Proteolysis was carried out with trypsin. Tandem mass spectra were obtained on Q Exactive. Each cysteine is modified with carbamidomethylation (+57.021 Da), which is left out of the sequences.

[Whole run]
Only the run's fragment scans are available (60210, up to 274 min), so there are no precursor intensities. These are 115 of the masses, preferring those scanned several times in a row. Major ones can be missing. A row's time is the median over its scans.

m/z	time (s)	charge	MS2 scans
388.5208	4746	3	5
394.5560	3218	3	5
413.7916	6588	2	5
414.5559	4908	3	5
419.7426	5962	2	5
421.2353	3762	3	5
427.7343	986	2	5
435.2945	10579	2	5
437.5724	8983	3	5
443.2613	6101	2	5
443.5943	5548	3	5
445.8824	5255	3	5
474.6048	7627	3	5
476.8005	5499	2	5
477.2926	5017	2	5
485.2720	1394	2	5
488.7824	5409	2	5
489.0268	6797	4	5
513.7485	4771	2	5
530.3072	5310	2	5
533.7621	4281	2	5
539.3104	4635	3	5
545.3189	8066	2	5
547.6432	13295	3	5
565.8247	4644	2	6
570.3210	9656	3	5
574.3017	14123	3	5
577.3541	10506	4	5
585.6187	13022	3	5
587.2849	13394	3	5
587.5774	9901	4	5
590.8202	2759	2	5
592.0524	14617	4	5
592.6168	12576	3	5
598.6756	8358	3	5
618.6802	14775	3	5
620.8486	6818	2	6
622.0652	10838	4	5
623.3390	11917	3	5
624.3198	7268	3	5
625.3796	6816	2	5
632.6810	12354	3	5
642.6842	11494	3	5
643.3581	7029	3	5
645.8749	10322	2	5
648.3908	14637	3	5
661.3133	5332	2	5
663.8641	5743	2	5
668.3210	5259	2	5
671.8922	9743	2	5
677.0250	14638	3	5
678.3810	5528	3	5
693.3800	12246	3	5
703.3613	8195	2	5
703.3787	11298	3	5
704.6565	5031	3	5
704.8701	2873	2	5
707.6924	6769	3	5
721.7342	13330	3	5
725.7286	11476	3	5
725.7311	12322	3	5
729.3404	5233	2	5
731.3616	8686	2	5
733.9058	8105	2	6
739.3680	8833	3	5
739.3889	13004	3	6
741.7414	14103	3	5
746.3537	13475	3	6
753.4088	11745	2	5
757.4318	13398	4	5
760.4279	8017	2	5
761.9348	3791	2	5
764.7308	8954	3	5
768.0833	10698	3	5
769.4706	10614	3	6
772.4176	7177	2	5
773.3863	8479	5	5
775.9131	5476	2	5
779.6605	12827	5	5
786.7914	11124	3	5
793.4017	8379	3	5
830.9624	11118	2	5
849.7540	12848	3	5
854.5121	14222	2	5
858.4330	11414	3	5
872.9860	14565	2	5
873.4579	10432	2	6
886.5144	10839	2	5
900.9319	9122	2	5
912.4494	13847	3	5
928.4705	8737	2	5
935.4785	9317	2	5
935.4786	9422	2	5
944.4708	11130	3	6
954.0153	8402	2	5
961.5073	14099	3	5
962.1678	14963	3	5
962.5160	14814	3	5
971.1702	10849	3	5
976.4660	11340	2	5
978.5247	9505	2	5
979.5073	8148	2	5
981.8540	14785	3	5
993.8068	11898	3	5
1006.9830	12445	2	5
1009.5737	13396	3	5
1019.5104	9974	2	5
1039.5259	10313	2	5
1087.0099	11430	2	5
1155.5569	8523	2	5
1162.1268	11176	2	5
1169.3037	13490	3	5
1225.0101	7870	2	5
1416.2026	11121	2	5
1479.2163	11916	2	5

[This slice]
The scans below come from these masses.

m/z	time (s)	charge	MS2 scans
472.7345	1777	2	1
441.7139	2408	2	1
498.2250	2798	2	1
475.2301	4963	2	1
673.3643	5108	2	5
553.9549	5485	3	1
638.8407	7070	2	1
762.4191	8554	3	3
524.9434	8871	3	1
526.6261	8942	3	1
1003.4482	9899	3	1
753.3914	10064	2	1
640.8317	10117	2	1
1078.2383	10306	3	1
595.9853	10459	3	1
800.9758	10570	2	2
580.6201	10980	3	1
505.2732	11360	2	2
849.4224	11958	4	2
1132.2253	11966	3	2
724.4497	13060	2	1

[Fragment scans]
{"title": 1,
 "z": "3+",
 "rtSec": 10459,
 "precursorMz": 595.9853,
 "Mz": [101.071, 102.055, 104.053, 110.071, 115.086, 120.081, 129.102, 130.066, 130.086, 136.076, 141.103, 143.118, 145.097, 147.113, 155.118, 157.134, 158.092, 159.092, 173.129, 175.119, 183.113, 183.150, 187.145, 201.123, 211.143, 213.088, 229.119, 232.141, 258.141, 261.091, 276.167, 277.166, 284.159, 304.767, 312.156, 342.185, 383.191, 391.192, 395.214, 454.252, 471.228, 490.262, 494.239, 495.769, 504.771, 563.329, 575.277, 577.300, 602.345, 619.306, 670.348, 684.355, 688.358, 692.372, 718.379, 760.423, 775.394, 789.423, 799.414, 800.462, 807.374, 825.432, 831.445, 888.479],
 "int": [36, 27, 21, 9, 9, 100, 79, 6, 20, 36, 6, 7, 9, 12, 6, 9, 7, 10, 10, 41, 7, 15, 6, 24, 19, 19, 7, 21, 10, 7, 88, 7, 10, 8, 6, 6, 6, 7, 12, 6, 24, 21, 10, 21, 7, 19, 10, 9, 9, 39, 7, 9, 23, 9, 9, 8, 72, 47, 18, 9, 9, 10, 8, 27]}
Ion assignments: 175.12 (y1); 276.17 (y2); 391.19 (y3); 490.26 (y4); 619.31 (y5); 718.38 (y6); 775.39 (y7); 888.48 (y8); 201.12 (b2); 158.09 (y1-NH3); 183.11 (b2-H2O); 312.16 (b3-NH3); 173.13 (a2); 342.19 (PLM internal); 471.23 (PLME internal); 101.07 (Q immonium); 102.06 (E immonium); 104.05 (M immonium)
Top candidate: LSQPLMEVLGVEVDTR, 0.99

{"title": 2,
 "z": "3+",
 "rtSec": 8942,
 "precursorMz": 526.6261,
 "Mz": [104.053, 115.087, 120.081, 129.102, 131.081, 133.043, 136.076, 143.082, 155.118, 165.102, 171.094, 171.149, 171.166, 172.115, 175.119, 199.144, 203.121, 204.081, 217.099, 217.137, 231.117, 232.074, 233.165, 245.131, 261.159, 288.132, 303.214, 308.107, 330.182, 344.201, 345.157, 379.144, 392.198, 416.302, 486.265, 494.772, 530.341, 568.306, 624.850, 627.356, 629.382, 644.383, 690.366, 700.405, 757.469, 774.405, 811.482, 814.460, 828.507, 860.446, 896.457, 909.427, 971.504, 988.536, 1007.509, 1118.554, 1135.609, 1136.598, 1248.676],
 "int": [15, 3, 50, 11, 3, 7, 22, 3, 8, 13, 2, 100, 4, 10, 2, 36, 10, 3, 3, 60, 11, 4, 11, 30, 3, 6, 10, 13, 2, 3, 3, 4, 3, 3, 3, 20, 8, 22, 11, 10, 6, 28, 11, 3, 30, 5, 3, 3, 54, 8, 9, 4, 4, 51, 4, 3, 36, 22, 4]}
Ion assignments: 303.21 (y2); 416.30 (y3); 530.34 (y4); 644.38 (y5); 757.47 (y6); 828.51 (y7); 988.54 (y8); 494.77 (y8(2+)); 1135.61 (y9); 568.31 (y9(2+)); 624.85 (y10(2+)); 690.37 (y11(2+)); 199.14 (b2); 330.18 (b3); 129.10 (y1-H2O); 627.36 (y5-NH3); 811.48 (y7-NH3); 971.50 (y8-NH3); 171.15 (a2); 203.12 (VM-CO internal); 204.08 (CA-CO internal); 217.14 (ML-CO internal); 231.12 (VM internal); 232.07 (CA internal); 233.17 (LF-CO internal); 245.13 (ML internal); 261.16 (LF internal); 308.11 (FC internal); 344.20 (VML internal); 345.16 (CAL internal); 379.14 (FCA internal); 392.20 (MLF internal); 104.05 (M immonium); 120.08 (F immonium); 133.04 (C(cam) immonium)
Top candidate: VVMLFCALNNIRK, 0.99

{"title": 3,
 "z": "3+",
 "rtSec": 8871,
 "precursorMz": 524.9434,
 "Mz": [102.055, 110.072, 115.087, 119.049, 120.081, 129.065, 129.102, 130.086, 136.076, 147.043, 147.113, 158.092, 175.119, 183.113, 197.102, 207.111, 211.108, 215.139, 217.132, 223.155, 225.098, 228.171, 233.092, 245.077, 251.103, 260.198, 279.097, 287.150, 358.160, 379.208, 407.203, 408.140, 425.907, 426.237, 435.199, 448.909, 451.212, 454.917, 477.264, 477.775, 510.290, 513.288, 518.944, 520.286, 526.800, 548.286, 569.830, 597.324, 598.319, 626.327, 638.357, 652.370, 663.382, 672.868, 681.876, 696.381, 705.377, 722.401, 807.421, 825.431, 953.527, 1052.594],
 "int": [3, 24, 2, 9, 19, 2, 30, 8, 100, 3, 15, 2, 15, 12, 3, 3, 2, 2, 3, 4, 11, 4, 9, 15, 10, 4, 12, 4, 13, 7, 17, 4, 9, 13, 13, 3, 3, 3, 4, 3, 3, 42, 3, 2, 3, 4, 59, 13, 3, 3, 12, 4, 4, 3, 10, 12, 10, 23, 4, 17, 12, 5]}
Ion assignments: 147.11 (y1); 260.20 (y2); 510.29 (y4); 597.32 (y5); 696.38 (y6); 825.43 (y7); 953.53 (y8); 477.26 (y8(2+)); 1052.59 (y9); 526.80 (y9(2+)); 705.38 (y12(2+)); 279.10 (b2); 408.14 (b3); 129.10 (y1-H2O); 130.09 (y1-NH3); 807.42 (y7-H2O); 251.10 (a2); 518.94 (precursor-H2O(3+)); 358.16 (DEI internal); 102.06 (E immonium); 136.08 (Y immonium)
Top candidate: YDEIVKEVSSYLK, 0.99

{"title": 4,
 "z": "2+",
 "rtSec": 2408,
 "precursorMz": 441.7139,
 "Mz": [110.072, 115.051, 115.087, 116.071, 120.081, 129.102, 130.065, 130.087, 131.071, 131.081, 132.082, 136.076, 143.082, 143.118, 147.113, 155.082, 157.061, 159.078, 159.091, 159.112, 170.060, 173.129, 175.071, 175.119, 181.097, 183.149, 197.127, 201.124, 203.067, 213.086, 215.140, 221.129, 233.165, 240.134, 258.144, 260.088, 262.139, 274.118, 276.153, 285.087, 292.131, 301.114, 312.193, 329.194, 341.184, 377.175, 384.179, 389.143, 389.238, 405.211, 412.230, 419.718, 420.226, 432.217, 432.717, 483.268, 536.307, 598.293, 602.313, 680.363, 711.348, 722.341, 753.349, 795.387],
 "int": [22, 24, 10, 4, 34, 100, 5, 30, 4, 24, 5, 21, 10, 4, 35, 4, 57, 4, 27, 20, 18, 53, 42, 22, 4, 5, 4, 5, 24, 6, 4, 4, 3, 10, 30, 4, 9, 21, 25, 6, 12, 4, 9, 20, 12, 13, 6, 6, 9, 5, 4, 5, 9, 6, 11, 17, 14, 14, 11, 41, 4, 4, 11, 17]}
Ion assignments: 147.11 (y1); 276.15 (y2); 389.24 (y3); 536.31 (y4); 680.36 (y6); 795.39 (y7); 203.07 (b2); 260.09 (b3); 129.10 (y1-H2O); 130.09 (y1-NH3); 258.14 (y2-H2O); 175.07 (a2); 274.12 (GSF-H2O internal); 292.13 (GSF internal); 405.21 (GSFI internal); 120.08 (F immonium)
Top candidate: SDGSFIEK, 0.99

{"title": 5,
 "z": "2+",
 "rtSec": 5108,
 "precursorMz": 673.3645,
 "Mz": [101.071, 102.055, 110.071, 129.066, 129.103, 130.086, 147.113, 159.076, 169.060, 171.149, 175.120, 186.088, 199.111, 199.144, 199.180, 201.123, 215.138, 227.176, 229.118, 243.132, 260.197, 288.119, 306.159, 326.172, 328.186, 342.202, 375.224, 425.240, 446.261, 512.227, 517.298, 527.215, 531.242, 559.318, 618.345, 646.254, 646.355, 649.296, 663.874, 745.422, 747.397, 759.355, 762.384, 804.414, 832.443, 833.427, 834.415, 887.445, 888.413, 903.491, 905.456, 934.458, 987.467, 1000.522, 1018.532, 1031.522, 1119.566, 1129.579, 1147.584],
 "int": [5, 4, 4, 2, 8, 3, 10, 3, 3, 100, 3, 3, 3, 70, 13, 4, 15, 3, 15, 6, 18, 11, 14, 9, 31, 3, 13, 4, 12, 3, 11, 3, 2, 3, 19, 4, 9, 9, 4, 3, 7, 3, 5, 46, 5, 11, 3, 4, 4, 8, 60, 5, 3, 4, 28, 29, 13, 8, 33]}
Ion assignments: 147.11 (y1); 260.20 (y2); 375.22 (y3); 446.26 (y4); 517.30 (y5); 618.35 (y6); 804.41 (y8); 905.46 (y9); 1147.58 (y11); 199.14 (b2); 328.19 (b3); 129.10 (y1-H2O); 130.09 (y1-NH3); 887.45 (y9-H2O); 1000.52 (y10-H2O); 1129.58 (y11-H2O); 171.15 (a2); 159.08 (TG internal); 201.12 (VE-CO internal); 215.14 (LT internal); 229.12 (VE internal); 243.13 (EL internal); 288.12 (TGE internal); 342.20 (VEL internal); 102.06 (E immonium)
Top candidate: VVELTGETAADLK, 0.99

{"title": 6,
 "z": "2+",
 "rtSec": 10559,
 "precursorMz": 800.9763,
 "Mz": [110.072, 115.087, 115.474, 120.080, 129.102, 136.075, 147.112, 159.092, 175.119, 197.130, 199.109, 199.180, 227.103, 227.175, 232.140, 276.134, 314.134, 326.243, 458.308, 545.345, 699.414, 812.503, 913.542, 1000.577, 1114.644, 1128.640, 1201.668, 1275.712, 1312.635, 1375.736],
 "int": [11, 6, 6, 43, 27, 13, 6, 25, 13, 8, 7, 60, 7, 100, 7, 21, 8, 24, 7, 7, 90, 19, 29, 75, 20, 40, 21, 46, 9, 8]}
Ion assignments: no assignments
Top candidate: not identified

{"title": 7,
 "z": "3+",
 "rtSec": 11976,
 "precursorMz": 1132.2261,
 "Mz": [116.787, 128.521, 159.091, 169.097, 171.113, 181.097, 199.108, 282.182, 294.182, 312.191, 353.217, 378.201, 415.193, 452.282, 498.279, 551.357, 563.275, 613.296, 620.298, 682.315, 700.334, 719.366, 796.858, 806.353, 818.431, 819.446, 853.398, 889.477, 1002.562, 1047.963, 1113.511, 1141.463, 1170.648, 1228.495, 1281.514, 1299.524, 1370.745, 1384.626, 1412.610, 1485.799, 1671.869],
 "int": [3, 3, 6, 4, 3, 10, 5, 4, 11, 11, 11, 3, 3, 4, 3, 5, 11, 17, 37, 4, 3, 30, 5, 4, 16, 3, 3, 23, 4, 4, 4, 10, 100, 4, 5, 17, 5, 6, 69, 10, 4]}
Ion assignments: 378.20 (y4); 563.28 (y6); 620.30 (y7); 719.37 (y8); 818.43 (y9); 889.48 (y10); 1002.56 (y11); 1170.65 (y13); 1370.75 (y15); 1485.80 (y16); 1671.87 (y17); 1141.46 (b11); 1228.50 (b12); 1299.52 (b13); 1412.61 (b14); 1281.51 (b13-H2O); 796.86 (b16-H2O(2+)); 853.40 (b17-H2O(2+)); 169.10 (PA internal); 171.11 (LG internal); 181.10 (PT-H2O internal); 199.11 (PT internal); 282.18 (ALP internal); 294.18 (LPT-H2O internal); 312.19 (LPT internal); 353.22 (PAIA internal); 551.36 (PAIAVV internal); 613.30 (PTLWD internal); 700.33 (PTLWDS internal); 159.09 (W immonium)
Top candidate: ACTALGDHGEESALPTLWDSLPAIAVVGGQSSGK, 0.90

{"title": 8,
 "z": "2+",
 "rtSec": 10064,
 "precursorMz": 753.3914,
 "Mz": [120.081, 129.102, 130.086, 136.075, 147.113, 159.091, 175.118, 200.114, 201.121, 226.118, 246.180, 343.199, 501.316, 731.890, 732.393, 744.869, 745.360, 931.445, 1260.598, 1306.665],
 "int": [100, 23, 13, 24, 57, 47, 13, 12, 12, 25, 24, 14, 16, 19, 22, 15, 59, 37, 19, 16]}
Ion assignments: 147.11 (y1); 246.18 (y2); 1306.67 (y11); 200.11 (b1); 745.36 (b6); 931.45 (b7); 1260.60 (b10); 129.10 (y1-H2O); 130.09 (y1-NH3); 744.87 (precursor-NH3(2+)); 201.12 (LS internal); 120.08 (F immonium); 159.09 (W immonium)
Top candidate: [+43.0058]-RPEFTAWLSEVK, 0.40

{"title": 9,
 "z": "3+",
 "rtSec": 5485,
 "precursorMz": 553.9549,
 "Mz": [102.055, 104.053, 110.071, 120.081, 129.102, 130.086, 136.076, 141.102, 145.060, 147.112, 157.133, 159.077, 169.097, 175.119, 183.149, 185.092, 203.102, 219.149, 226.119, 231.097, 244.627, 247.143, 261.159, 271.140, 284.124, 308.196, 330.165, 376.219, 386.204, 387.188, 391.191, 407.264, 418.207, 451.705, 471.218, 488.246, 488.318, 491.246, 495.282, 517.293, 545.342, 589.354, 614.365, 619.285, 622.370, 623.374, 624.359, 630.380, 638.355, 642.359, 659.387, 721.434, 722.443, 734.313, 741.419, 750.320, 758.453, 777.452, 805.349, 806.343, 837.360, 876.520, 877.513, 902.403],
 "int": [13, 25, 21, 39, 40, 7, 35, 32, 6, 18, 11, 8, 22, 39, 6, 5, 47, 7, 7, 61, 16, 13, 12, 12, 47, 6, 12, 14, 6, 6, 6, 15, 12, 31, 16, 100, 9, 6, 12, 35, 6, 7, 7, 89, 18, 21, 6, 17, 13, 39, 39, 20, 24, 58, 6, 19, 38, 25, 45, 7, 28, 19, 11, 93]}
Ion assignments: 175.12 (y1); 391.19 (y3); 488.25 (y4); 244.63 (y4(2+)); 619.29 (y5); 734.31 (y6); 805.35 (y7); 902.40 (y8); 451.71 (y8(2+)); 488.32 (b4); 545.34 (b5); 659.39 (b6); 758.45 (b7); 471.22 (y4-NH3); 642.36 (b6-NH3); 141.10 (PA-CO internal); 169.10 (PA internal); 185.09 (PS internal); 219.15 (FV-CO internal); 247.14 (FV internal); 261.16 (IF internal); 271.14 (VGN internal); 284.12 (PAD internal); 418.21 (FVGN internal); 102.06 (E immonium); 104.05 (M immonium); 120.08 (F immonium)
Top candidate: KIFVGNVPADMPSER, 0.99
Further peaks fit a co-eluting peptide: KWPPLVVSGSDDGTAK, charge 3, m/z 552.96; its peaks: 147.11 (y1); 376.22 (y4); 491.25 (y5); 622.37 (b5); 721.43 (b6); 837.36 (y9)

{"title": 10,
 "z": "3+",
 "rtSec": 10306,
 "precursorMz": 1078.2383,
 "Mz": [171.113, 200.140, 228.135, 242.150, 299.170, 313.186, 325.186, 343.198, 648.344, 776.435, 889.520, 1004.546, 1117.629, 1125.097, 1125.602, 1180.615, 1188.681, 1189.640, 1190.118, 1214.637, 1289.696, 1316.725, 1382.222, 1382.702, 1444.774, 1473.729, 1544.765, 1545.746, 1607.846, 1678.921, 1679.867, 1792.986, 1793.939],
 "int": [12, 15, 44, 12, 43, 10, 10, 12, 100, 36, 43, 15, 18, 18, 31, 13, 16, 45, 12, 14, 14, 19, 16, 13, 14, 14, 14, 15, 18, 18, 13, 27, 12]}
Ion assignments: 648.34 (y5); 776.44 (y6); 889.52 (y7); 1004.55 (y8); 1117.63 (y9); 1188.68 (y10); 1316.73 (y11); 1444.77 (y12); 1607.85 (y13); 1125.10 (y20(2+)); 171.11 (b2); 242.15 (b3); 343.20 (b4); 1180.62 (y21-NH3(2+)); 325.19 (b4-H2O); 313.19 (QAL internal); 1125.60 (y20(2+) isotope)
Top candidate: LGATQANSIQSADAILAYQQALDLKPNYVR, 0.90

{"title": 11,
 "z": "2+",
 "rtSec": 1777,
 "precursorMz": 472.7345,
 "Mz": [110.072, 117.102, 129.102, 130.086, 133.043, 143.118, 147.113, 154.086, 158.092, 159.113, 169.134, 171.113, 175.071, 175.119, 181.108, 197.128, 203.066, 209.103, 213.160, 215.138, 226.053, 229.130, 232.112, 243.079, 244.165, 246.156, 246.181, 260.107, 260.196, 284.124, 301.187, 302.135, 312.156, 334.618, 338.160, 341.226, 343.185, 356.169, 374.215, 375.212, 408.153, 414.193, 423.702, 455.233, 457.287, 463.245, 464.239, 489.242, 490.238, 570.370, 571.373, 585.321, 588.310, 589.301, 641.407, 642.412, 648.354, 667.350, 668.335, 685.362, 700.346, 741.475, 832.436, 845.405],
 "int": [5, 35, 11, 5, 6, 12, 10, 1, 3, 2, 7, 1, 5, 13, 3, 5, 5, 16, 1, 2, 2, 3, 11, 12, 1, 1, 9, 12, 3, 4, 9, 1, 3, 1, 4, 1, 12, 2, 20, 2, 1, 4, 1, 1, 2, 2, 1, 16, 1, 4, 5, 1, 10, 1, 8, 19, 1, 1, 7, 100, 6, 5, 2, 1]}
Ion assignments: 175.12 (y1); 246.16 (y2); 374.22 (y3); 489.24 (y4); 588.31 (y5); 685.36 (y6); 343.19 (y6(2+)); 260.11 (b2); 158.09 (y1-NH3); 229.13 (y2-NH3); 667.35 (y6-H2O); 668.34 (y6-NH3); 414.19 (y7-H2O(2+)); 232.11 (a2); 169.13 (PV-CO internal); 197.13 (PV internal); 312.16 (PVD internal); 133.04 (C(cam) immonium)
Top candidate: VCPVDQAR, 0.99

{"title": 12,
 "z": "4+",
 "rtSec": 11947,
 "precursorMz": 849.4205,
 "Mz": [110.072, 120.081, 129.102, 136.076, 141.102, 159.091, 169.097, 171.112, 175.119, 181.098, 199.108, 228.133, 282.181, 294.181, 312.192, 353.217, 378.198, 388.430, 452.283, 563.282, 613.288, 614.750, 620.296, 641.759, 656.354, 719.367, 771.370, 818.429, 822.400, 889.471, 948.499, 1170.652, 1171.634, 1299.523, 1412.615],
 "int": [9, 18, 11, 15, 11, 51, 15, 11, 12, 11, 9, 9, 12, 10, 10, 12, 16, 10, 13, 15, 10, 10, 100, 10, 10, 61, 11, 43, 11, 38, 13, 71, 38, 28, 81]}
The same neutral mass as scan 7, in a different charge state and at about the same time. Shared peaks include scan 7's b14, y4, y6, y7, y8, y9, y10 and y13.
Ion assignments: 378.20 (y4); 563.28 (y6); 620.30 (y7); 719.37 (y8); 818.43 (y9); 889.47 (y10); 1170.65 (y13); 614.75 (b12(2+)); 1299.52 (b13); 1412.62 (b14); 129.10 (y1-H2O); 141.10 (PA-CO internal); 169.10 (PA internal); 171.11 (LG internal); 181.10 (PT-H2O internal); 199.11 (PT internal); 282.18 (ALP internal); 294.18 (LPT-H2O internal); 312.19 (LPT internal); 353.22 (PAIA internal); 452.28 (PAIAV internal); 110.07 (H immonium); 159.09 (W immonium)
Top candidate: ACTALGDHGEESALPTLWDSLPAIAVVGGQSSGK, 0.90

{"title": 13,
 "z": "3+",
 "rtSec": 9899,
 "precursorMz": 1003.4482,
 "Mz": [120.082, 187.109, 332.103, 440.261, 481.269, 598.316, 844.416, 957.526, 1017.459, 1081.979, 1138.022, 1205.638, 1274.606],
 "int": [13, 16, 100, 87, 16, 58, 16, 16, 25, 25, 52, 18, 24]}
Ion assignments: 440.26 (y4); 844.42 (y7); 957.53 (y8); 1205.64 (y10); 1138.02 (y19(2+)); 332.10 (b3); 120.08 (F immonium)
Top candidate: CGNMASILEVDDCNSHTFIQFEPAPR, 0.60

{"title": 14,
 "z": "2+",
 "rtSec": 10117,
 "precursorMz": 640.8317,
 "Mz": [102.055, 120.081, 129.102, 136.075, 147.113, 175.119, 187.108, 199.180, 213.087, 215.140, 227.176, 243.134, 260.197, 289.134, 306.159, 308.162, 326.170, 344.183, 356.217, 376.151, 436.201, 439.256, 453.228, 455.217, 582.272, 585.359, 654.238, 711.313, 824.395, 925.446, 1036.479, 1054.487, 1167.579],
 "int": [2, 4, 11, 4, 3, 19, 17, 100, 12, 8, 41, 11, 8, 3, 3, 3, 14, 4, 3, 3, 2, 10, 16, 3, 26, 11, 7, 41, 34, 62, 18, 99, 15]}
Ion assignments: 175.12 (y1); 306.16 (y2); 453.23 (y3); 582.27 (y4); 711.31 (y5); 824.40 (y6); 925.45 (y7); 1054.49 (y8); 1167.58 (y9); 227.18 (b2); 356.22 (b3); 289.13 (y2-NH3); 436.20 (y3-NH3); 1036.48 (y8-H2O); 439.26 (b4-H2O); 199.18 (a2); 215.14 (TL internal); 243.13 (LE internal); 326.17 (LET-H2O internal); 344.18 (LET internal); 102.06 (E immonium); 120.08 (F immonium)
Top candidate: LLETLEEFMR, 0.99

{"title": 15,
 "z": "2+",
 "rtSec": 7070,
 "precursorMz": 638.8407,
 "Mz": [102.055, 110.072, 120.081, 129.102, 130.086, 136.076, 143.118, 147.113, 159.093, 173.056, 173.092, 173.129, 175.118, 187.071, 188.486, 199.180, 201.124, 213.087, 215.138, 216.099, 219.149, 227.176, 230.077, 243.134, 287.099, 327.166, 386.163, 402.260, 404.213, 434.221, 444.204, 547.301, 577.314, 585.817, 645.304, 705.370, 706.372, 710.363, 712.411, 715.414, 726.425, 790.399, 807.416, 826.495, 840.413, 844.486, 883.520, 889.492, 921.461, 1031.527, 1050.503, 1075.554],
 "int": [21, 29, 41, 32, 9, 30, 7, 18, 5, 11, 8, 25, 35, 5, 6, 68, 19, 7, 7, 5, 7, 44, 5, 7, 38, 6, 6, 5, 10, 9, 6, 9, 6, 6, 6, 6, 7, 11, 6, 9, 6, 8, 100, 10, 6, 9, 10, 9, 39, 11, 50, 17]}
Ion assignments: 175.12 (y1); 434.22 (y3); 547.30 (y4); 710.36 (y5); 807.42 (y6); 404.21 (y6(2+)); 921.46 (y7); 1050.50 (y8); 227.18 (b2); 790.40 (y6-NH3); 199.18 (a2); 215.14 (LE-CO internal); 243.13 (LE internal); 102.06 (E immonium); 136.08 (Y immonium)
Top candidate: LLENPYLQMR, 0.99

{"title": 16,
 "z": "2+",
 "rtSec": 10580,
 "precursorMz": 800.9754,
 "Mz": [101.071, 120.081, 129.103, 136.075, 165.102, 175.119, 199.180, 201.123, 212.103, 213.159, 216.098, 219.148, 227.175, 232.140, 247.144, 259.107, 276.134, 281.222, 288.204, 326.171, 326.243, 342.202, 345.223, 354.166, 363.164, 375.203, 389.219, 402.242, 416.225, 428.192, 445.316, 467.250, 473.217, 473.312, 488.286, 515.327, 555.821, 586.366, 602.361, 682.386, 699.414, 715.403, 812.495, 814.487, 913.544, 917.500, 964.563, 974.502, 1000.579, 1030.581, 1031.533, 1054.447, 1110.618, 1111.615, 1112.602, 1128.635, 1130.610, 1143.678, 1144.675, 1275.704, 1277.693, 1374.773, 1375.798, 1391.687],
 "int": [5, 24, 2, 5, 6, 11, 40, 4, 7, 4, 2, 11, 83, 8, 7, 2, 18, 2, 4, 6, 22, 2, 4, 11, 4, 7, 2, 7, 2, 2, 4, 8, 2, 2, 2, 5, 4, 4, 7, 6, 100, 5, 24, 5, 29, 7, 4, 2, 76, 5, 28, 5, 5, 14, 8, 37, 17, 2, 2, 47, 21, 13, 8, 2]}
Ion assignments: no assignments
Top candidate: no reliable match

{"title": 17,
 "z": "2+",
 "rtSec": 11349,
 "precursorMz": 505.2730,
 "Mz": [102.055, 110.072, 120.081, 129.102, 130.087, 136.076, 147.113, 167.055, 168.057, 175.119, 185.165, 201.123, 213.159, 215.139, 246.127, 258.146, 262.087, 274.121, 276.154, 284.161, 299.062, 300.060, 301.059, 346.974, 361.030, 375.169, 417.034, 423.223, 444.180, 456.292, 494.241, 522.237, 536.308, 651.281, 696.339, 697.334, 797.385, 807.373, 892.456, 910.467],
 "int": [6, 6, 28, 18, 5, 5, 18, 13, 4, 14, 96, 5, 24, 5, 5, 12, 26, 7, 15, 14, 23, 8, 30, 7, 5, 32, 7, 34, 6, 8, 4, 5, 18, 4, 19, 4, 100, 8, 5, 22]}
Ion assignments: 147.11 (y1); 276.15 (y2); 423.22 (y3); 536.31 (y4); 696.34 (y5); 797.39 (y6); 910.47 (y7); 213.16 (b2); 129.10 (y1-H2O); 130.09 (y1-NH3); 258.15 (y2-H2O); 892.46 (y7-H2O); 185.17 (a2); 215.14 (LT internal); 246.13 (CL-CO internal); 262.09 (TC internal); 274.12 (CL internal); 375.17 (LTC internal); 522.24 (TCLF internal); 102.06 (E immonium); 120.08 (F immonium)
Top candidate: VLTCLFEK, 0.99

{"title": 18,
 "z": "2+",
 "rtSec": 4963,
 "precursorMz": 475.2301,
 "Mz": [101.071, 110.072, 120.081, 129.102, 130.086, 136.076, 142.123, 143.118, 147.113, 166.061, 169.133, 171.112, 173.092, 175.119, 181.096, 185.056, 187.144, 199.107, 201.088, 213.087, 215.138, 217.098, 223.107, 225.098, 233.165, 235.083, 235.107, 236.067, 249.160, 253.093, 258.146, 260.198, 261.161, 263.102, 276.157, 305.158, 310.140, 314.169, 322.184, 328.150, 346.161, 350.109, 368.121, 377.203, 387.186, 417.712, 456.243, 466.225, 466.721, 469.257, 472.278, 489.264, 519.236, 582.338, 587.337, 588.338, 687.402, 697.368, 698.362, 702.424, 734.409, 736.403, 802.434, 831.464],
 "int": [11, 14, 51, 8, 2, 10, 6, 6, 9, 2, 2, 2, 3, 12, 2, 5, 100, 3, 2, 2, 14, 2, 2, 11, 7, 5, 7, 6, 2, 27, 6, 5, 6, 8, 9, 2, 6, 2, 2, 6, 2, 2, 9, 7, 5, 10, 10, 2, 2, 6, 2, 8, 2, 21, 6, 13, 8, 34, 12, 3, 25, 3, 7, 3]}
Ion assignments: 175.12 (y1); 322.18 (y2); 469.26 (y3); 582.34 (y4); 697.37 (y5); 417.71 (y6(2+)); 253.09 (b2); 368.12 (b3); 305.16 (y2-NH3); 235.08 (b2-H2O); 350.11 (b3-H2O); 225.10 (a2); 466.23 (precursor-H2O(2+)); 466.72 (precursor-NH3(2+)); 110.07 (H immonium); 120.08 (F immonium)
Top candidate: DHDLFFR, 0.99

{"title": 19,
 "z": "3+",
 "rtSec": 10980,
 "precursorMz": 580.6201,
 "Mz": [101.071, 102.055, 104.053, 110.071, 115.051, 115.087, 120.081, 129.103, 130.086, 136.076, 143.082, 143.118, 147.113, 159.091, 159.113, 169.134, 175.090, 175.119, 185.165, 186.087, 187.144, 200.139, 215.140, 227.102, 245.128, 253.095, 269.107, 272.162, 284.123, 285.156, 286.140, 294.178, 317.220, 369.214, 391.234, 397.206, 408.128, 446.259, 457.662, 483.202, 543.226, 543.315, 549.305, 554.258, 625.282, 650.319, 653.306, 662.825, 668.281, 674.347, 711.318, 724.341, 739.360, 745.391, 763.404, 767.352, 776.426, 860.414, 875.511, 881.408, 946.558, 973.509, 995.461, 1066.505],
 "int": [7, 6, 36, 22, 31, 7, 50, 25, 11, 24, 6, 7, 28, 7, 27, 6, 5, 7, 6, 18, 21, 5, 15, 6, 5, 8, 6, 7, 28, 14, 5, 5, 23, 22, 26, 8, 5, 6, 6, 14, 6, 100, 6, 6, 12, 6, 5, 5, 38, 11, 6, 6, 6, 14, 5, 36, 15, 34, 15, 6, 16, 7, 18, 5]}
Ion assignments: 147.11 (y1); 317.22 (y3); 159.11 (y3(2+)); 446.26 (y4); 543.32 (y5); 272.16 (y5(2+)); 674.35 (y6); 745.39 (y7); 860.41 (y8); 973.51 (y9); 662.83 (y12(2+)); 115.05 (b1); 186.09 (b2); 285.16 (b3); 668.28 (b6); 767.35 (b7); 995.46 (b9); 1066.51 (b10); 129.10 (y1-H2O); 130.09 (y1-NH3); 739.36 (a7); 227.10 (PE internal); 253.10 (HD internal); 269.11 (MH internal); 284.12 (PEG internal); 397.21 (PEGI internal); 483.20 (VMHD internal); 102.06 (E immonium); 104.05 (M immonium); 110.07 (H immonium)
Top candidate: [+43.0058]-AAVMHDVLDAMPEGIK, 0.85

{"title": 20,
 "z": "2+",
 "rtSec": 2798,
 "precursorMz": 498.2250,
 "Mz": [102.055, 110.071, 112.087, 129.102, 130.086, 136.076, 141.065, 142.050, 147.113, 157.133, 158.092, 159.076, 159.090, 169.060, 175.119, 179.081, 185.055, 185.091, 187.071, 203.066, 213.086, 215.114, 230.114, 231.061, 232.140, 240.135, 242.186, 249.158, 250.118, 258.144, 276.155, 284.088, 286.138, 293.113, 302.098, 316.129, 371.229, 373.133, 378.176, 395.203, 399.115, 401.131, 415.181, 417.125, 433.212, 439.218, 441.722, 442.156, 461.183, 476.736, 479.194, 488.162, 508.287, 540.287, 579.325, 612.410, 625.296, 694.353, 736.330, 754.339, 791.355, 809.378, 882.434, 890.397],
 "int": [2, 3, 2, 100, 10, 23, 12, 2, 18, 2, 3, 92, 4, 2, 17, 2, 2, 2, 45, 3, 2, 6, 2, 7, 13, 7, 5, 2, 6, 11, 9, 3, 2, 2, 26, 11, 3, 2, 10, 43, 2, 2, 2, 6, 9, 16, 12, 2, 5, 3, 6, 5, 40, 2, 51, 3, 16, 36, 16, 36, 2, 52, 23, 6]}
Ion assignments: 175.12 (y1); 232.14 (y2); 395.20 (y3); 508.29 (y4); 579.33 (y5); 694.35 (y6); 809.38 (y7); 187.07 (b2); 302.10 (b3); 417.13 (b4); 488.16 (b5); 158.09 (y1-NH3); 215.11 (y2-NH3); 378.18 (y3-NH3); 169.06 (b2-H2O); 284.09 (b3-H2O); 399.12 (b4-H2O); 159.08 (a2); 203.07 (DD-CO internal); 231.06 (DD internal); 373.13 (ADDA internal); 415.18 (DDAI internal); 112.09 (R-NH3 immonium); 136.08 (Y immonium)
Top candidate: DADDAIYGR, 0.99

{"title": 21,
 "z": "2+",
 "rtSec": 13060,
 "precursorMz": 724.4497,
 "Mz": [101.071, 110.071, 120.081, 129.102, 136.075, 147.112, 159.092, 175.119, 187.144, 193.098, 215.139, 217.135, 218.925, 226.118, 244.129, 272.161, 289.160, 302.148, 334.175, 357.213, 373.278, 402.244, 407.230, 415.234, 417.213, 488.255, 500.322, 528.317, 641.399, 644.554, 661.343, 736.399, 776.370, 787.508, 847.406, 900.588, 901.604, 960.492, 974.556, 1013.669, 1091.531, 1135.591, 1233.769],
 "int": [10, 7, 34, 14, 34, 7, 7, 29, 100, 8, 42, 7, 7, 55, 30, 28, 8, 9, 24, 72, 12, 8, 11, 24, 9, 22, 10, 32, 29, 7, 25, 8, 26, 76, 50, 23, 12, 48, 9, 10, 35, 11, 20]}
Ion assignments: 147.11 (y1); 373.28 (y3); 787.51 (y7); 900.59 (y8); 1013.67 (y9); 1233.77 (y11); 215.14 (b2); 272.16 (b3); 129.10 (y1-H2O); 417.21 (b4-H2O); 187.14 (a2); 302.15 (PGF internal); 334.18 (LGY internal); 415.23 (IPGF internal); 528.32 (PGFIL internal); 641.40 (PGFILL internal); 120.08 (F immonium); 136.08 (Y immonium)
Top candidate: TLGYLIPGFILLK, 0.98

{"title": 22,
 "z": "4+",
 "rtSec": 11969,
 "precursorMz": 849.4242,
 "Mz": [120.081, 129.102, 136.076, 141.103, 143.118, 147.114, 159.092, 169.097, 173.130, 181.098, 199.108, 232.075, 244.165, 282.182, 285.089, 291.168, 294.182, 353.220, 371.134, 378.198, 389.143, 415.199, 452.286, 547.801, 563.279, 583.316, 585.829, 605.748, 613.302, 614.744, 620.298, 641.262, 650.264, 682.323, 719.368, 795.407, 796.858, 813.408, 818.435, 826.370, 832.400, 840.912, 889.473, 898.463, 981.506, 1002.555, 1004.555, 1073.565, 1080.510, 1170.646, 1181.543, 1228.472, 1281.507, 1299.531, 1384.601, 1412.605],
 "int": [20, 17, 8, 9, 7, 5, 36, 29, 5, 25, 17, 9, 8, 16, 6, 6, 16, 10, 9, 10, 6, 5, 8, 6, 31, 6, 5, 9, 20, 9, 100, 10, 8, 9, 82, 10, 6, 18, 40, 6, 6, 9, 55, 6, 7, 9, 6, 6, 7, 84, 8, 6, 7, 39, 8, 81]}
Same neutral mass as scan 7, in a different charge state and at about the same time. Recurring here: scan 7's y4, y6, y7, y8, y9, y10, y11 and y13.
Ion assignments: 147.11 (y1); 291.17 (y3); 378.20 (y4); 563.28 (y6); 620.30 (y7); 719.37 (y8); 818.44 (y9); 889.47 (y10); 1002.56 (y11); 1170.65 (y13); 585.83 (y13(2+)); 232.08 (b2); 1228.47 (b12); 614.74 (b12(2+)); 1299.53 (b13); 650.26 (b13(2+)); 1412.61 (b14); 129.10 (y1-H2O); 605.75 (b12-H2O(2+)); 1281.51 (b13-H2O); 641.26 (b13-H2O(2+)); 796.86 (b16-H2O(2+)); 141.10 (PA-CO internal); 169.10 (PA internal); 181.10 (PT-H2O internal); 199.11 (PT internal); 282.18 (ALP internal); 353.22 (PAIA internal); 371.13 (WDS-H2O internal); 389.14 (WDS internal); 415.20 (LWD internal); 452.29 (PAIAV internal); 613.30 (PTLWD internal); 159.09 (W immonium)
Top candidate: ACTALGDHGEESALPTLWDSLPAIAVVGGQSSGK, 0.90

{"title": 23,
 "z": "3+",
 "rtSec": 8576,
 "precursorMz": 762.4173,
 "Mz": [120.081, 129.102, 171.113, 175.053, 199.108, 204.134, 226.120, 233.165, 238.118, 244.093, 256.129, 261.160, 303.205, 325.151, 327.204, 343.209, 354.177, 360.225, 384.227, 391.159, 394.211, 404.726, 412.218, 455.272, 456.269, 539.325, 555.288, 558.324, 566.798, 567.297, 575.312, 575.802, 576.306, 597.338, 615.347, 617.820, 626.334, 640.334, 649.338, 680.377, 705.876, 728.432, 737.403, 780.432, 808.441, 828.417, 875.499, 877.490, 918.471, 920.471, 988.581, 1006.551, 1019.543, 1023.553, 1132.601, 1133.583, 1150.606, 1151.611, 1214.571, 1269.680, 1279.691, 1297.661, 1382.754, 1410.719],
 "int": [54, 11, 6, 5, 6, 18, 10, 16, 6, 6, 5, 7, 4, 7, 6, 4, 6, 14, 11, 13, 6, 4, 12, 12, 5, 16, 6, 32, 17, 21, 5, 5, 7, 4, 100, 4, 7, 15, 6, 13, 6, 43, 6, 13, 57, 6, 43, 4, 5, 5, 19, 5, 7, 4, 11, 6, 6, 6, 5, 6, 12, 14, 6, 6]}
Ion assignments: 204.13 (y2); 303.21 (y3); 360.23 (y4); 558.32 (y6); 615.35 (y7); 728.43 (y8); 875.50 (y9); 988.58 (y10); 1279.69 (y13); 455.27 (b5); 680.38 (b7); 808.44 (b8); 404.73 (b8(2+)); 1006.55 (b10); 1150.61 (b12); 575.80 (b12(2+)); 1297.66 (b13); 649.34 (b13(2+)); 705.88 (b14(2+)); 129.10 (y1-H2O); 597.34 (y7-H2O); 1132.60 (b12-H2O); 1133.58 (b12-NH3); 566.80 (b12-H2O(2+)); 567.30 (b12-NH3(2+)); 640.33 (b13-H2O(2+)); 171.11 (GL internal); 199.11 (PT internal); 226.12 (PQ internal); 233.17 (FL-CO internal); 238.12 (PTG-H2O internal); 256.13 (PTG internal); 261.16 (FL internal); 354.18 (PQQ internal); 412.22 (PTGVG internal); 120.08 (F immonium); 576.31 (b12(2+) isotope); 1151.61 (b12 isotope)
Top candidate: AGLGRPQQPTGSFLFLGPTGVGK, 0.99

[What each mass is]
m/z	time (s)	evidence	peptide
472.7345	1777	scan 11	VCPVDQAR
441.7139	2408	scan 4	SDGSFIEK
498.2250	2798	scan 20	DADDAIYGR
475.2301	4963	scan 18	DHDLFFR
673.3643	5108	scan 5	VVELTGETAADLK
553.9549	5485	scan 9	KIFVGNVPADMPSER
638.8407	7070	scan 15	LLENPYLQMR
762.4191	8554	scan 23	AGLGRPQQPTGSFLFLGPTGVGK
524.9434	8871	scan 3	YDEIVKEVSSYLK
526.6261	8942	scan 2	VVMLFCALNNIRK
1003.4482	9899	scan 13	CGNMASILEVDDCNSHTFIQFEPAPR (uncertain)
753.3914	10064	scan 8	[+43.0058]-RPEFTAWLSEVK (only a guess)
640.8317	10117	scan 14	LLETLEEFMR
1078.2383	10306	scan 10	LGATQANSIQSADAILAYQQALDLKPNYVR
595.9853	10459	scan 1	LSQPLMEVLGVEVDTR
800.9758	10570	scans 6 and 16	unassigned
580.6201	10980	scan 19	[+43.0058]-AAVMHDVLDAMPEGIK
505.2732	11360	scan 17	VLTCLFEK
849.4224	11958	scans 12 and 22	ACTALGDHGEESALPTLWDSLPAIAVVGGQSSGK
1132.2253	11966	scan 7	ACTALGDHGEESALPTLWDSLPAIAVVGGQSSGK
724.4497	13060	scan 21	TLGYLIPGFILLK